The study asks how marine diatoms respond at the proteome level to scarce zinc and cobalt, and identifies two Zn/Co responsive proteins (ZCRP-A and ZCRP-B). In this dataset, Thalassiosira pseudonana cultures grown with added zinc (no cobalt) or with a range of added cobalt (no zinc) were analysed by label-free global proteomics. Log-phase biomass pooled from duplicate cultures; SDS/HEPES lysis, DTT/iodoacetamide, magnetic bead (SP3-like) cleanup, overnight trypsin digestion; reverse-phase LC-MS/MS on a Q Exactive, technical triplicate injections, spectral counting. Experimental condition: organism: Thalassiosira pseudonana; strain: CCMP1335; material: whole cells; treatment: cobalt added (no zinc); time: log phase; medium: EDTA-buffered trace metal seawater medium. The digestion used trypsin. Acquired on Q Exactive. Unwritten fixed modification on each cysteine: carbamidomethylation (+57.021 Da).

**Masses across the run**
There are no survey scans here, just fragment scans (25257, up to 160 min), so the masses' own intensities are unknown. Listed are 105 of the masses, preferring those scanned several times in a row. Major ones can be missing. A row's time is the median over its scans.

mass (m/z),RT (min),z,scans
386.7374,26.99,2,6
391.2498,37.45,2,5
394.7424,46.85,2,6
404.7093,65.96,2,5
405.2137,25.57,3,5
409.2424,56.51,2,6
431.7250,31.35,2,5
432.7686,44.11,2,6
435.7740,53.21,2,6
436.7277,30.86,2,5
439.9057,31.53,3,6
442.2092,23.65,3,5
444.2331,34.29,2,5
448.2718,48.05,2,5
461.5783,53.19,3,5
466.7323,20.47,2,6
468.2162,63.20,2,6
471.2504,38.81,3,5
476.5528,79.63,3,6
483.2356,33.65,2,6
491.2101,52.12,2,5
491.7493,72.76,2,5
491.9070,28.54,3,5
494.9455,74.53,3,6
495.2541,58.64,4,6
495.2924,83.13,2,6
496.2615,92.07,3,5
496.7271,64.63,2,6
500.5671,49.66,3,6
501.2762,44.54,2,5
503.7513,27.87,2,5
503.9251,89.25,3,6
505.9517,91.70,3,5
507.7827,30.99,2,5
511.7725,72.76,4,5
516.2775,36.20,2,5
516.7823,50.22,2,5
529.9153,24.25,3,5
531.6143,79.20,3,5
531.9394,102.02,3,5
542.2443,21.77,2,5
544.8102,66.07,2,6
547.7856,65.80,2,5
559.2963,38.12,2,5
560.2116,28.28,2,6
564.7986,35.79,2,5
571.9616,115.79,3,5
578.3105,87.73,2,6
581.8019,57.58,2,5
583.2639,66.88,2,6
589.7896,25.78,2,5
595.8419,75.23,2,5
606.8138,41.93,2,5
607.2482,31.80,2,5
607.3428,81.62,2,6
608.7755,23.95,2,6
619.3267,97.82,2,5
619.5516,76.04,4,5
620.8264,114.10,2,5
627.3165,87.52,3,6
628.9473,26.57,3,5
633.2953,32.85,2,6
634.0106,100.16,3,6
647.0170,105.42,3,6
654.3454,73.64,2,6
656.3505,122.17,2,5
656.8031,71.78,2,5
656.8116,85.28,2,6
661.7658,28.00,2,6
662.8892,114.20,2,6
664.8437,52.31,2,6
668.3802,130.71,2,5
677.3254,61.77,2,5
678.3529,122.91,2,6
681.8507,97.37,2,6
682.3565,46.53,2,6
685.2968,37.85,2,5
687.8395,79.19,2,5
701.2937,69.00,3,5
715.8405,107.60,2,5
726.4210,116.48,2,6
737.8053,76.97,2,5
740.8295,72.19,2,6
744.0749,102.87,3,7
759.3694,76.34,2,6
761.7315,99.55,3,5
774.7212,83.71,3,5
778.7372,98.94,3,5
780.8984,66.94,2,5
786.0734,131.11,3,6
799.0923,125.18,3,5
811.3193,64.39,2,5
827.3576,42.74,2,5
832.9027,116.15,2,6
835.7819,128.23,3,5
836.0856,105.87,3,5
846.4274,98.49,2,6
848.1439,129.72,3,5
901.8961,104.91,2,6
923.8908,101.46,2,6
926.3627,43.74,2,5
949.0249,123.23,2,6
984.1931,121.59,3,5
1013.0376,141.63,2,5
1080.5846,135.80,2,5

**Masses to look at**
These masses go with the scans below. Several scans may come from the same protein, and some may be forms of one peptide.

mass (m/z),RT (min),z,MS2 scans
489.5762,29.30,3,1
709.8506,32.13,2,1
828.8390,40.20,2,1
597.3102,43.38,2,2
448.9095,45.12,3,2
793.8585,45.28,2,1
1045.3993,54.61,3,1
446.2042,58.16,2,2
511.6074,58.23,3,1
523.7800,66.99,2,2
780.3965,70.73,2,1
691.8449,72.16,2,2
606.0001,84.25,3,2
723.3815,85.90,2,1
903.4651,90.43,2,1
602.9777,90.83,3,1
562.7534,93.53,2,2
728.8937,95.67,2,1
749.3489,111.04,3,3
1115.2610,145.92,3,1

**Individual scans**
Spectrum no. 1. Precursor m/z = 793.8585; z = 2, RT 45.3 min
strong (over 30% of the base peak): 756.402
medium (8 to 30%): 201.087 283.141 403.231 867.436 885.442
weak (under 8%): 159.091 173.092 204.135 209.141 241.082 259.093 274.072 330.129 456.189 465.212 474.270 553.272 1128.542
Assignment: AEEEGWEPGQAAQGK [almost certain, 99%]
Protein: Uncharacterized protein (THAPSDRAFT_22547, B8C1S0, Thalassiosira pseudonana)
Fragment ions: 204.135 = y2 | 403.231 = y4 | 474.270 = y5 | 756.402 = y8 | 885.442 = y9 | 1128.542 = y11 | 201.087 = b2 | 330.129 = b3 | 867.436 = y9-H2O | 173.092 = a2 | 241.082 = internal EE-H2O | 259.093 = internal EE | 283.141 = internal PGQ | 553.272 = internal PGQAAQ | 159.091 = Imm-W

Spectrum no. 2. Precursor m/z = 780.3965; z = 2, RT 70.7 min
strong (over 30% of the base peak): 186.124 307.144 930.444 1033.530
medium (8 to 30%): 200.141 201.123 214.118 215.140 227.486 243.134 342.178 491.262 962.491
Assignment: NVQNAATDAALAICK [highly likely, 90%]
Protein: ABC cassette-containing protein (THAPSDRAFT_262083, B8C1A4, Thalassiosira pseudonana)
Fragment ions: 307.144 = y2 | 491.262 = y4 | 962.491 = y9 | 1033.530 = y10 | 214.118 = b2 | 342.178 = b3 | 186.124 = a2

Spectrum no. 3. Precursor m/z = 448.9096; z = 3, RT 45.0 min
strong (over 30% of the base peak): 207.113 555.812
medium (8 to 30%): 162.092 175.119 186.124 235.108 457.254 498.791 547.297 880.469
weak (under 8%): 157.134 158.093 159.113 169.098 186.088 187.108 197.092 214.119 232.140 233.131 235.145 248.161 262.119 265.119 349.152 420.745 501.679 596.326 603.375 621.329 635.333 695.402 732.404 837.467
Assignment: SFNVGGAVRPQGR [almost certain, 99%]
Protein: 60S ribosomal protein L7a (THAPS_269961, B5YM44, Thalassiosira pseudonana)
Fragment ions: 175.119 = y1 | 232.140 = y2 | 457.254 = y4 | 420.745 = y8++ | 498.791 = y10++ | 555.812 = y11++ | 235.108 = b2 | 349.152 = b3 | 158.093 = y1-NH3 | 596.326 = y5-NH3 | 695.402 = y6-NH3 | 880.469 = y9-NH3 | 547.297 = y11-NH3++ | 207.113 = a2 | 186.088 = internal QG | 186.124 = internal NV-CO | 214.119 = internal NV | 262.119 = internal FN

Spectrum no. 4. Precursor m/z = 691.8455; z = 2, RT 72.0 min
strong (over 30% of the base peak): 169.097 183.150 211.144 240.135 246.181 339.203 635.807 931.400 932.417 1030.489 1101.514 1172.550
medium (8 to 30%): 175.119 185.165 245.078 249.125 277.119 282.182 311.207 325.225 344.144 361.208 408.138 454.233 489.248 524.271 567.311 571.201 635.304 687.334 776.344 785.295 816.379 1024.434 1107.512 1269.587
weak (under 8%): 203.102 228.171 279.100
Assignment: LPAAVDEYYDVK [almost certain, 99%]
Protein: Uncharacterized protein (THAPSDRAFT_22547, B8C1S0, Thalassiosira pseudonana)
Fragment ions: 246.181 = y2 | 361.208 = y3 | 524.271 = y4 | 687.334 = y5 | 816.379 = y6 | 931.400 = y7 | 1101.514 = y9 | 1172.550 = y10 | 1269.587 = y11 | 635.304 = y11++ | 211.144 = b2 | 282.182 = b3 | 567.311 = b6 | 228.171 = y2-H2O | 183.150 = a2 | 169.097 = internal PA | 240.135 = internal PAA | 245.078 = internal DE | 279.100 = internal YD | 339.203 = internal PAAV | 344.144 = internal VDE | 408.138 = internal DEY | 454.233 = internal PAAVD | 571.201 = internal DEYY | 635.807 = y11++ isotope

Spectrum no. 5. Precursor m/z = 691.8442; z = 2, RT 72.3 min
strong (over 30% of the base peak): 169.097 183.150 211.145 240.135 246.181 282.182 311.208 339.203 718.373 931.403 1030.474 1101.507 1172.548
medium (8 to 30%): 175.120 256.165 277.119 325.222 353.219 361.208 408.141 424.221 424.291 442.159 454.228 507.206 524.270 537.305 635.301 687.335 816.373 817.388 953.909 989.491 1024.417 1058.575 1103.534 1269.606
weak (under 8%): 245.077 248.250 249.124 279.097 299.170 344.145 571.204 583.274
Same precursor as scan 4 and at about the same time. Shared peaks include that scan's y4, y5, y6, y7, y9, y10, y11 and y11++.
Assignment: LPAAVDEYYDVK [almost certain, 99%]
Protein: Uncharacterized protein (THAPSDRAFT_22547, B8C1S0, Thalassiosira pseudonana)
Fragment ions: 246.181 = y2 | 361.208 = y3 | 524.270 = y4 | 687.335 = y5 | 816.373 = y6 | 931.403 = y7 | 1030.474 = y8 | 1101.507 = y9 | 1172.548 = y10 | 1269.606 = y11 | 635.301 = y11++ | 211.145 = b2 | 282.182 = b3 | 353.219 = b4 | 183.150 = a2 | 325.222 = a4 | 169.097 = internal PA | 240.135 = internal PAA | 245.077 = internal DE | 279.097 = internal YD | 339.203 = internal PAAV | 344.145 = internal VDE | 408.141 = internal DEY | 442.159 = internal YYD | 454.228 = internal PAAVD | 507.206 = internal VDEY | 571.204 = internal DEYY | 583.274 = internal PAAVDE

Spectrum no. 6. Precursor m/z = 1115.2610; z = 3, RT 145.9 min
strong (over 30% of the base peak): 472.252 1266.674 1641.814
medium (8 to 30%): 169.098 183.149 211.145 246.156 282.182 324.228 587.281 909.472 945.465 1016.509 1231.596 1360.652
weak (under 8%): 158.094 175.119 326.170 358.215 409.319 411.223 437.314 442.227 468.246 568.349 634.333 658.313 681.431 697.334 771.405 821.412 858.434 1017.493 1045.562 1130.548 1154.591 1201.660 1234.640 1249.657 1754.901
Assignment: LVDNPLDAAPFLPLLLPALETNASSIADPEAR [almost certain, 99%]
Protein: ABC cassette-containing protein (THAPSDRAFT_262083, B8C1A4, Thalassiosira pseudonana)
Fragment ions: 175.119 = y1 | 246.156 = y2 | 472.252 = y4 | 587.281 = y5 | 658.313 = y6 | 771.405 = y7 | 858.434 = y8 | 945.465 = y9 | 1016.509 = y10 | 1130.548 = y11 | 1231.596 = y12 | 1360.652 = y13 | 1641.814 = y16 | 821.412 = y16++ | 1754.901 = y17 | 442.227 = b4 | 909.472 = b9 | 1266.674 = b12 | 158.094 = y1-NH3 | 1249.657 = b12-NH3 | 169.098 = internal AP | 183.149 = internal PL-CO | 211.145 = internal PL | 282.182 = internal LPA | 324.228 = internal LPL | 326.170 = internal PLD | 358.215 = internal PFL | 411.223 = internal PALE | 437.314 = internal LPLL | 468.246 = internal PLDAA | 568.349 = internal PFLPL | 681.431 = internal PFLPLL

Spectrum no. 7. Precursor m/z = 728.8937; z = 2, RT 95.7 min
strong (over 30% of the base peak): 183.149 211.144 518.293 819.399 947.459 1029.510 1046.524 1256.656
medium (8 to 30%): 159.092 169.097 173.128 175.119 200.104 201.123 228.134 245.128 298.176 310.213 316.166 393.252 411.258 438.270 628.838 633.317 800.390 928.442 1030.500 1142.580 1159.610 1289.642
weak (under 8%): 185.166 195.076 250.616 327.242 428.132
Assignment: LSPLVQWDTIER [almost certain, 99%]
Protein: Chloride channel protein (THAPSDRAFT_263848, B8LCA7, Thalassiosira pseudonana)
Fragment ions: 175.119 = y1 | 518.293 = y4 | 633.317 = y5 | 819.399 = y6 | 947.459 = y7 | 1046.524 = y8 | 1159.610 = y9 | 1256.656 = y10 | 628.838 = y10++ | 201.123 = b2 | 298.176 = b3 | 411.258 = b4 | 1142.580 = y9-NH3 | 393.252 = b4-H2O | 173.128 = a2 | 183.149 = internal PL-CO | 211.144 = internal PL | 228.134 = internal VQ | 310.213 = internal PLV | 438.270 = internal PLVQ | 159.092 = Imm-W

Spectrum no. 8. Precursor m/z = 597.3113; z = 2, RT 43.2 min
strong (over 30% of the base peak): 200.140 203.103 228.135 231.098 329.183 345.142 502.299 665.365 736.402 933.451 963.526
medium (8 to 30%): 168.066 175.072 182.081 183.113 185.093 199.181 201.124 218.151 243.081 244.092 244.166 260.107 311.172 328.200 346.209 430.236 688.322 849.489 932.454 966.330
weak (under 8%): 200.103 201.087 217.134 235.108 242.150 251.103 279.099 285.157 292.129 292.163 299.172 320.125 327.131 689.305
Assignment: TENIAYGVQAK [almost certain, 99%]
Protein: Beta subunit of tetrameric clathrin adaptor complex AP1 (APB1, B8C7W7, Thalassiosira pseudonana)
Fragment ions: 218.151 = y2 | 346.209 = y3 | 502.299 = y5 | 665.365 = y6 | 736.402 = y7 | 849.489 = y8 | 963.526 = y9 | 231.098 = b2 | 345.142 = b3 | 200.140 = y2-H2O | 201.124 = y2-NH3 | 328.200 = y3-H2O | 329.183 = y3-NH3 | 327.131 = b3-H2O | 203.103 = a2 | 200.103 = internal QA | 228.135 = internal NI | 235.108 = internal AY | 244.092 = internal EN | 285.157 = internal GVQ | 292.129 = internal AYG | 299.172 = internal NIA

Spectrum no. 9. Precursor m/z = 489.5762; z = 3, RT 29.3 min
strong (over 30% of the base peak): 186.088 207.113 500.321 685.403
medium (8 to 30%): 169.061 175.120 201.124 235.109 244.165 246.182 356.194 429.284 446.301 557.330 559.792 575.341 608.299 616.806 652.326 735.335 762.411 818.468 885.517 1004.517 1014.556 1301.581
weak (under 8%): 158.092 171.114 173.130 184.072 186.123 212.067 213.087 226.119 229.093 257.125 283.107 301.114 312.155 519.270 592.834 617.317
Assignment: YANNGEDKESLVK [almost certain, 99%]
Protein: ABC cassette-containing protein (THAPSDRAFT_262083, B8C1A4, Thalassiosira pseudonana)
Fragment ions: 246.182 = y2 | 446.301 = y4 | 575.341 = y5 | 818.468 = y7 | 1004.517 = y9 | 559.792 = y10++ | 616.806 = y11++ | 652.326 = y12++ | 235.109 = b2 | 557.330 = y5-H2O | 608.299 = y11-NH3++ | 207.113 = a2 | 158.092 = internal AN-CO | 173.130 = internal SL-CO | 186.088 = internal AN | 201.124 = internal SL | 229.093 = internal NN | 301.114 = internal NGE
Likely interfering peptide: VGQAVETVGQAGKPK (3+), giving 244.165 = y2 | 356.194 = b4 | 429.284 = y4 | 500.321 = y5 | 685.403 = y7 | 885.517 = y9 | 1014.556 = y10

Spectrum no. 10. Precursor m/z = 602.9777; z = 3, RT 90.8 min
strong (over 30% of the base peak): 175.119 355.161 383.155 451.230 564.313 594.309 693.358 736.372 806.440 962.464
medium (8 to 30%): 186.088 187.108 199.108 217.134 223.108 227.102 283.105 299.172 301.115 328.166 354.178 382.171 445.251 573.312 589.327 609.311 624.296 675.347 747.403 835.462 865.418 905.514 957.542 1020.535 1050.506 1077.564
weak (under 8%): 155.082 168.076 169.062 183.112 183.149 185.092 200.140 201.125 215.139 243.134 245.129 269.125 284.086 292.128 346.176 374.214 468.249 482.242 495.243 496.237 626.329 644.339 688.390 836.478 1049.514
Assignment: QGLPFTLSPEYQAAQR selected as M+1 [almost certain, 99%]
Protein: Transmembrane protein (THAPSDRAFT_11169, B8LD93, Thalassiosira pseudonana)
Fragment ions: 175.119 = y1 | 374.214 = y3 | 445.251 = y4 | 573.312 = y5 | 736.372 = y6 | 865.418 = y7 | 962.464 = y8 | 1049.514 = y9 | 186.088 = b2 | 299.172 = b3 | 644.339 = b6 | 168.076 = b2-H2O | 169.062 = b2-NH3 | 626.329 = b6-H2O | 328.166 = internal PFT-H2O | 346.176 = internal PFT

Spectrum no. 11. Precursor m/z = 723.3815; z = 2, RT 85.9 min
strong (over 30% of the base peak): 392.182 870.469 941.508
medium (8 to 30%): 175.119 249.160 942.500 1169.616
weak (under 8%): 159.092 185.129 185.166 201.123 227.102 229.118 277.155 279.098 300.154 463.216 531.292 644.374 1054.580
Assignment: LYDIAPELVQER [highly likely, 90%]
Protein: Beta subunit of tetrameric clathrin adaptor complex AP1 (APB1, B8C7W7, Thalassiosira pseudonana)
Fragment ions: 175.119 = y1 | 531.292 = y4 | 644.374 = y5 | 870.469 = y7 | 941.508 = y8 | 1169.616 = y10 | 277.155 = b2 | 392.182 = b3 | 249.160 = a2 | 185.129 = internal IA | 201.123 = internal DI-CO | 227.102 = internal PE | 229.118 = internal DI | 279.098 = internal YD | 300.154 = internal DIA | 463.216 = internal YDIA

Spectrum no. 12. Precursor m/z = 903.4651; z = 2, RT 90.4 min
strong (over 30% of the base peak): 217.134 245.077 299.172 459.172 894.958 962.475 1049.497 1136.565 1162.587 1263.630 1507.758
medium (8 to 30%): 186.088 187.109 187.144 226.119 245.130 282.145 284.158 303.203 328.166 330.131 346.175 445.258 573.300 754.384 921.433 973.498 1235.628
Assignment: QGLPFTLSPEYQAAQR [almost certain, 99%]
Protein: Transmembrane protein (THAPSDRAFT_11169, B8LD93, Thalassiosira pseudonana)
Fragment ions: 445.258 = y4 | 573.300 = y5 | 962.475 = y8 | 1049.497 = y9 | 1162.587 = y10 | 1263.630 = y11 | 1507.758 = y13 | 754.384 = y13++ | 186.088 = b2 | 299.172 = b3 | 282.145 = b3-NH3 | 894.958 = prec-NH3++ | 217.134 = internal PF-CO | 245.130 = internal PF | 328.166 = internal PFT-H2O | 346.175 = internal PFT

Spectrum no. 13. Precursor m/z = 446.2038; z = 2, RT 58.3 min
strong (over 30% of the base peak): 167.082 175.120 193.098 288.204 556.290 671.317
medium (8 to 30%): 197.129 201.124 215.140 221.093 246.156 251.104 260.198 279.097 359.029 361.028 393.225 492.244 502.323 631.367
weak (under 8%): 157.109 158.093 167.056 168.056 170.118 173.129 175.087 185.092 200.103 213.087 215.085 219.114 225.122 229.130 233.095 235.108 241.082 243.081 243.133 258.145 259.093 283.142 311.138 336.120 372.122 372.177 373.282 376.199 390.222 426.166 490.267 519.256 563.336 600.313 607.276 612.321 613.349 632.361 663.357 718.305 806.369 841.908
Assignment: GYDYFAR [almost certain, 99%]
Protein: WSC domain-containing protein (THAPSDRAFT_21592, B8BWS1, Thalassiosira pseudonana)
Fragment ions: 175.120 = y1 | 246.156 = y2 | 393.225 = y3 | 556.290 = y4 | 671.317 = y5 | 221.093 = b2 | 336.120 = b3 | 157.109 = y1-H2O | 158.093 = y1-NH3 | 229.130 = y2-NH3 | 376.199 = y3-NH3 | 193.098 = a2 | 219.114 = internal FA | 251.104 = internal YD-CO | 279.097 = internal YD | 311.138 = internal YF | 426.166 = internal DYF

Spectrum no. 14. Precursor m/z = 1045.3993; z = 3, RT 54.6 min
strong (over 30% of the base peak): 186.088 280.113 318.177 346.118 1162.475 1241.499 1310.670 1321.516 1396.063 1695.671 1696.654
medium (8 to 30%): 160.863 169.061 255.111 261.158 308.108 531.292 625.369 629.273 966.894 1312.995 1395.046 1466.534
Assignment: GQCFCGTGGYDVHGPTAGCDCCGENVGGGK [highly likely, 90%]
Protein: WSC domain-containing protein (THAPSDRAFT_21592, B8BWS1, Thalassiosira pseudonana)
Fragment ions: 261.158 = y3 | 318.177 = y4 | 531.292 = y6 | 1695.671 = y17 | 1162.475 = y23++ | 1241.499 = y25++ | 1321.516 = y26++ | 1395.046 = y27++ | 186.088 = b2 | 346.118 = b3 | 1312.995 = y26-NH3++ | 1466.534 = y28-NH3++ | 169.061 = b2-NH3 | 280.113 = internal CF-CO | 308.108 = internal CF

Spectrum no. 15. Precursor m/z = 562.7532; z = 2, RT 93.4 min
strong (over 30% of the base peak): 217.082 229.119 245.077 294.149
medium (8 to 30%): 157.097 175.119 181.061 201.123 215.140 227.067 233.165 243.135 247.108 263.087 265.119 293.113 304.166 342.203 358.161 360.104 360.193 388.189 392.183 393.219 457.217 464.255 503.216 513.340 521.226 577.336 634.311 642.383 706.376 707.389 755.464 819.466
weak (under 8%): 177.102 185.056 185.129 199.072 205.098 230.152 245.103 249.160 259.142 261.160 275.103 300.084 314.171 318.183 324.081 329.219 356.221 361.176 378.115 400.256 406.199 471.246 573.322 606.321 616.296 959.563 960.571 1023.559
Assignment: unknown

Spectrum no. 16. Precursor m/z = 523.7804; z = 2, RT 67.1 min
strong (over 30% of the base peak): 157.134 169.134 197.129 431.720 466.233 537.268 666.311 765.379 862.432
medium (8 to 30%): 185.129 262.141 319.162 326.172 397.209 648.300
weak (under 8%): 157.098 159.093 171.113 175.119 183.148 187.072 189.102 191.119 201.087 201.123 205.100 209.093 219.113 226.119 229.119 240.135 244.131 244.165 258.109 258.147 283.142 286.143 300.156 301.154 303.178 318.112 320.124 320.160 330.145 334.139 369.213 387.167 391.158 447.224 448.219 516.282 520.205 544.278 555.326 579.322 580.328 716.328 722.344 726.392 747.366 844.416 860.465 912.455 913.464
Assignment: ALPVEAFGDK [almost certain, 99%]
Protein: WSC domain-containing protein (THAPSDRAFT_21592, B8BWS1, Thalassiosira pseudonana)
Fragment ions: 262.141 = y2 | 319.162 = y3 | 466.233 = y4 | 537.268 = y5 | 666.311 = y6 | 765.379 = y7 | 862.432 = y8 | 431.720 = y8++ | 185.129 = b2 | 244.131 = y2-H2O | 301.154 = y3-H2O | 448.219 = y4-H2O | 648.300 = y6-H2O | 747.366 = y7-H2O | 844.416 = y8-H2O | 157.134 = a2 | 169.134 = internal PV-CO | 191.119 = internal AF-CO | 197.129 = internal PV | 201.087 = internal EA | 201.123 = internal VE-CO | 205.100 = internal FG | 219.113 = internal AF | 229.119 = internal VE | 300.156 = internal VEA | 320.124 = internal FGD | 326.172 = internal PVE | 397.209 = internal PVEA | 447.224 = internal VEAF | 544.278 = internal PVEAF

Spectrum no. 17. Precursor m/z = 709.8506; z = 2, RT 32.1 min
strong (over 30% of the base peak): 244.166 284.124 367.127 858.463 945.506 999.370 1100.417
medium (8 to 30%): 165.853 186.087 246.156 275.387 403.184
Assignment: QGESASTSGGAAGLPK selected as M+1 [highly likely, 90%]
Protein: 3-isopropylmalate dehydratase (LEU2, B8CEE0, Thalassiosira pseudonana)
Fragment ions: 244.166 = y2 | 858.463 = y10 | 945.506 = y11 | 186.087 = b2

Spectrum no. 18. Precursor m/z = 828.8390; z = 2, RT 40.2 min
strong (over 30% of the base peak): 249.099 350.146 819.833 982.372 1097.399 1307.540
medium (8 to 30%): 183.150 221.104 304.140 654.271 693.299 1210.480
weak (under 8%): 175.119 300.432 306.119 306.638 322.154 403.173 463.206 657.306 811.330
Assignment: (pyro)-QHTPIDCETECGAR [almost certain, 99%]
Protein: WSC domain-containing protein (THAPSDRAFT_21592, B8BWS1, Thalassiosira pseudonana)
Fragment ions: 175.119 = y1 | 463.206 = y4 | 693.299 = y6 | 982.372 = y8 | 1097.399 = y9 | 1210.480 = y10 | 1307.540 = y11 | 654.271 = y11++ | 249.099 = b2 | 350.146 = b3 | 657.306 = b6-H2O | 221.104 = a2 | 322.154 = a3 | 819.833 = prec-H2O++

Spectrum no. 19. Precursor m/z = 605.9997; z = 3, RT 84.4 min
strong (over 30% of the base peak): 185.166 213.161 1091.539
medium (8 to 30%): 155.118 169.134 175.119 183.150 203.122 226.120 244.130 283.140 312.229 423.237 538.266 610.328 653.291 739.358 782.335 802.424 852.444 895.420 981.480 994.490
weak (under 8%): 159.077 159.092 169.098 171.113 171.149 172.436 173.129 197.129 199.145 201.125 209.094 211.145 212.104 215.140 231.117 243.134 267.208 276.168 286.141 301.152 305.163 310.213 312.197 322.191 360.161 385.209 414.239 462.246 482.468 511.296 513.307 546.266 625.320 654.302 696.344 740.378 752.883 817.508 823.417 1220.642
Assignment: LVVLGDKPVIEDDTFR [almost certain, 99%]
Protein: Beta subunit of tetrameric clathrin adaptor complex AP1 (APB1, B8C7W7, Thalassiosira pseudonana)
Fragment ions: 175.119 = y1 | 322.191 = y2 | 423.237 = y3 | 538.266 = y4 | 653.291 = y5 | 782.335 = y6 | 895.420 = y7 | 994.490 = y8 | 1091.539 = y9 | 610.328 = y10++ | 696.344 = y12++ | 752.883 = y13++ | 802.424 = y14++ | 213.161 = b2 | 312.229 = b3 | 305.163 = y2-NH3 | 185.166 = a2 | 169.134 = internal PV-CO | 171.113 = internal LG | 171.149 = internal VV-CO | 197.129 = internal PV | 199.145 = internal VV | 215.140 = internal IE-CO | 243.134 = internal IE | 244.130 = internal DK | 286.141 = internal LGD | 301.152 = internal GDK | 310.213 = internal PVI | 385.209 = internal VLGD | 414.239 = internal LGDK

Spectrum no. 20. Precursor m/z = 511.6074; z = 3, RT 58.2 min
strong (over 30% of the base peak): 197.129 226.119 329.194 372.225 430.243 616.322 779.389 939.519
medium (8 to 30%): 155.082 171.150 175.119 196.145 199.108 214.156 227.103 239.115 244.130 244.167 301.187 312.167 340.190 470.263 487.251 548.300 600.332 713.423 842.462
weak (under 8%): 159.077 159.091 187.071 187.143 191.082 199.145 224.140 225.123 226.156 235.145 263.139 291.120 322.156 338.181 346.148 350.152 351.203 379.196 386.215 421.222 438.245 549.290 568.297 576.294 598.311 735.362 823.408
Assignment: QLNTHPELLDAGPK [almost certain, 99%]
Protein: SEC63 domain-containing protein (THAPSDRAFT_25508, B8LDK4, Thalassiosira pseudonana)
Fragment ions: 244.167 = y2 | 301.187 = y3 | 372.225 = y4 | 487.251 = y5 | 244.130 = y5++ | 600.332 = y6 | 713.423 = y7 | 842.462 = y8 | 939.519 = y9 | 470.263 = y9++ | 226.156 = y2-H2O | 224.140 = b2-H2O | 225.123 = b2-NH3 | 338.181 = b3-H2O | 576.294 = b5-H2O | 214.156 = a2 | 226.119 = internal AGP | 340.190 = internal PEL | 568.297 = internal PELLD

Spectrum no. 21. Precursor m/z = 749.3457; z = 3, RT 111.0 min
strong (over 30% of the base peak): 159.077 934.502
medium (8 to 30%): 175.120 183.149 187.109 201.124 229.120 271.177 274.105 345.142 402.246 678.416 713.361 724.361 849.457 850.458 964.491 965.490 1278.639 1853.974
Assignment: ASADVDDFFSNLDGDKFNLR [highly likely, 90%]
Protein: Uncharacterized protein (THAPSDRAFT_22547, B8C1S0, Thalassiosira pseudonana)
Fragment ions: 175.120 = y1 | 402.246 = y3 | 849.457 = y7 | 964.491 = y8 | 1278.639 = y11 | 713.361 = y12++ | 159.077 = b2 | 345.142 = b4 | 271.177 = y2-NH3 | 201.124 = internal LD-CO | 229.120 = internal LD | 274.105 = internal SAD

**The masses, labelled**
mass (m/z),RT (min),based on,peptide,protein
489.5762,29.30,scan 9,YANNGEDKESLVK,ABC cassette-containing protein (B8C1A4)
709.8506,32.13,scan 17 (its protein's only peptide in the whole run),QGESASTSGGAAGLPK selected as M+1,LEU2 (rests on one peptide)
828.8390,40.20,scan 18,(pyro)-QHTPIDCETECGAR,WSC domain-containing protein (B8BWS1)
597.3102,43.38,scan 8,TENIAYGVQAK,APB1
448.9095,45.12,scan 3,SFNVGGAVRPQGR,60S ribosomal protein L7a (B5YM44)
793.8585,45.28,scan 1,AEEEGWEPGQAAQGK,Uncharacterized protein (B8C1S0)
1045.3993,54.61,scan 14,GQCFCGTGGYDVHGPTAGCDCCGENVGGGK,WSC domain-containing protein (B8BWS1)
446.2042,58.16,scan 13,GYDYFAR,WSC domain-containing protein (B8BWS1)
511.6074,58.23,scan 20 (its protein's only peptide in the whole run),QLNTHPELLDAGPK,SEC63 domain-containing protein (B8LDK4) (rests on one peptide)
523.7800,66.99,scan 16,ALPVEAFGDK,WSC domain-containing protein (B8BWS1)
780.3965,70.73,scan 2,NVQNAATDAALAICK,ABC cassette-containing protein (B8C1A4)
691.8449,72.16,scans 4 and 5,LPAAVDEYYDVK,Uncharacterized protein (B8C1S0)
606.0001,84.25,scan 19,LVVLGDKPVIEDDTFR,APB1
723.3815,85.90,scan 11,LYDIAPELVQER,APB1
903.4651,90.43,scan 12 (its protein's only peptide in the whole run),QGLPFTLSPEYQAAQR,Transmembrane protein (B8LD93) (rests on one peptide)
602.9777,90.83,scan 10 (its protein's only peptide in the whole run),QGLPFTLSPEYQAAQR selected as M+1,Transmembrane protein (B8LD93) (rests on one peptide)
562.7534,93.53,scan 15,unlabelled,-
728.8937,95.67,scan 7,LSPLVQWDTIER,Chloride channel protein (B8LCA7)
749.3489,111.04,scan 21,ASADVDDFFSNLDGDKFNLR,Uncharacterized protein (B8C1S0)
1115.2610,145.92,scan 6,LVDNPLDAAPFLPLLLPALETNASSIADPEAR,ABC cassette-containing protein (B8C1A4)

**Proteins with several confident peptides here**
- Scans 1, 4, 5 and 21: 3 peptides of Uncharacterized protein (THAPSDRAFT_22547, B8C1S0, Thalassiosira pseudonana). These scans cover residues 82-113 and 116-130 of its 304 residues.
- Scans 2, 6 and 9: 3 peptides of ABC cassette-containing protein (THAPSDRAFT_262083, B8C1A4, Thalassiosira pseudonana). These scans cover residues 8-22, 179-210 and 663-675 of its 935 residues.
- Scans 8, 11 and 19: 3 peptides of Beta subunit of tetrameric clathrin adaptor complex AP1 (APB1, B8C7W7, Thalassiosira pseudonana). These scans cover residues 158-169, 552-567 and 900-910 of its 920 residues.
- Scans 13, 14, 16 and 18: 4 peptides of WSC domain-containing protein (THAPSDRAFT_21592, B8BWS1, Thalassiosira pseudonana). These scans cover residues 59-68, 168-188 and 192-221 of its 227 residues.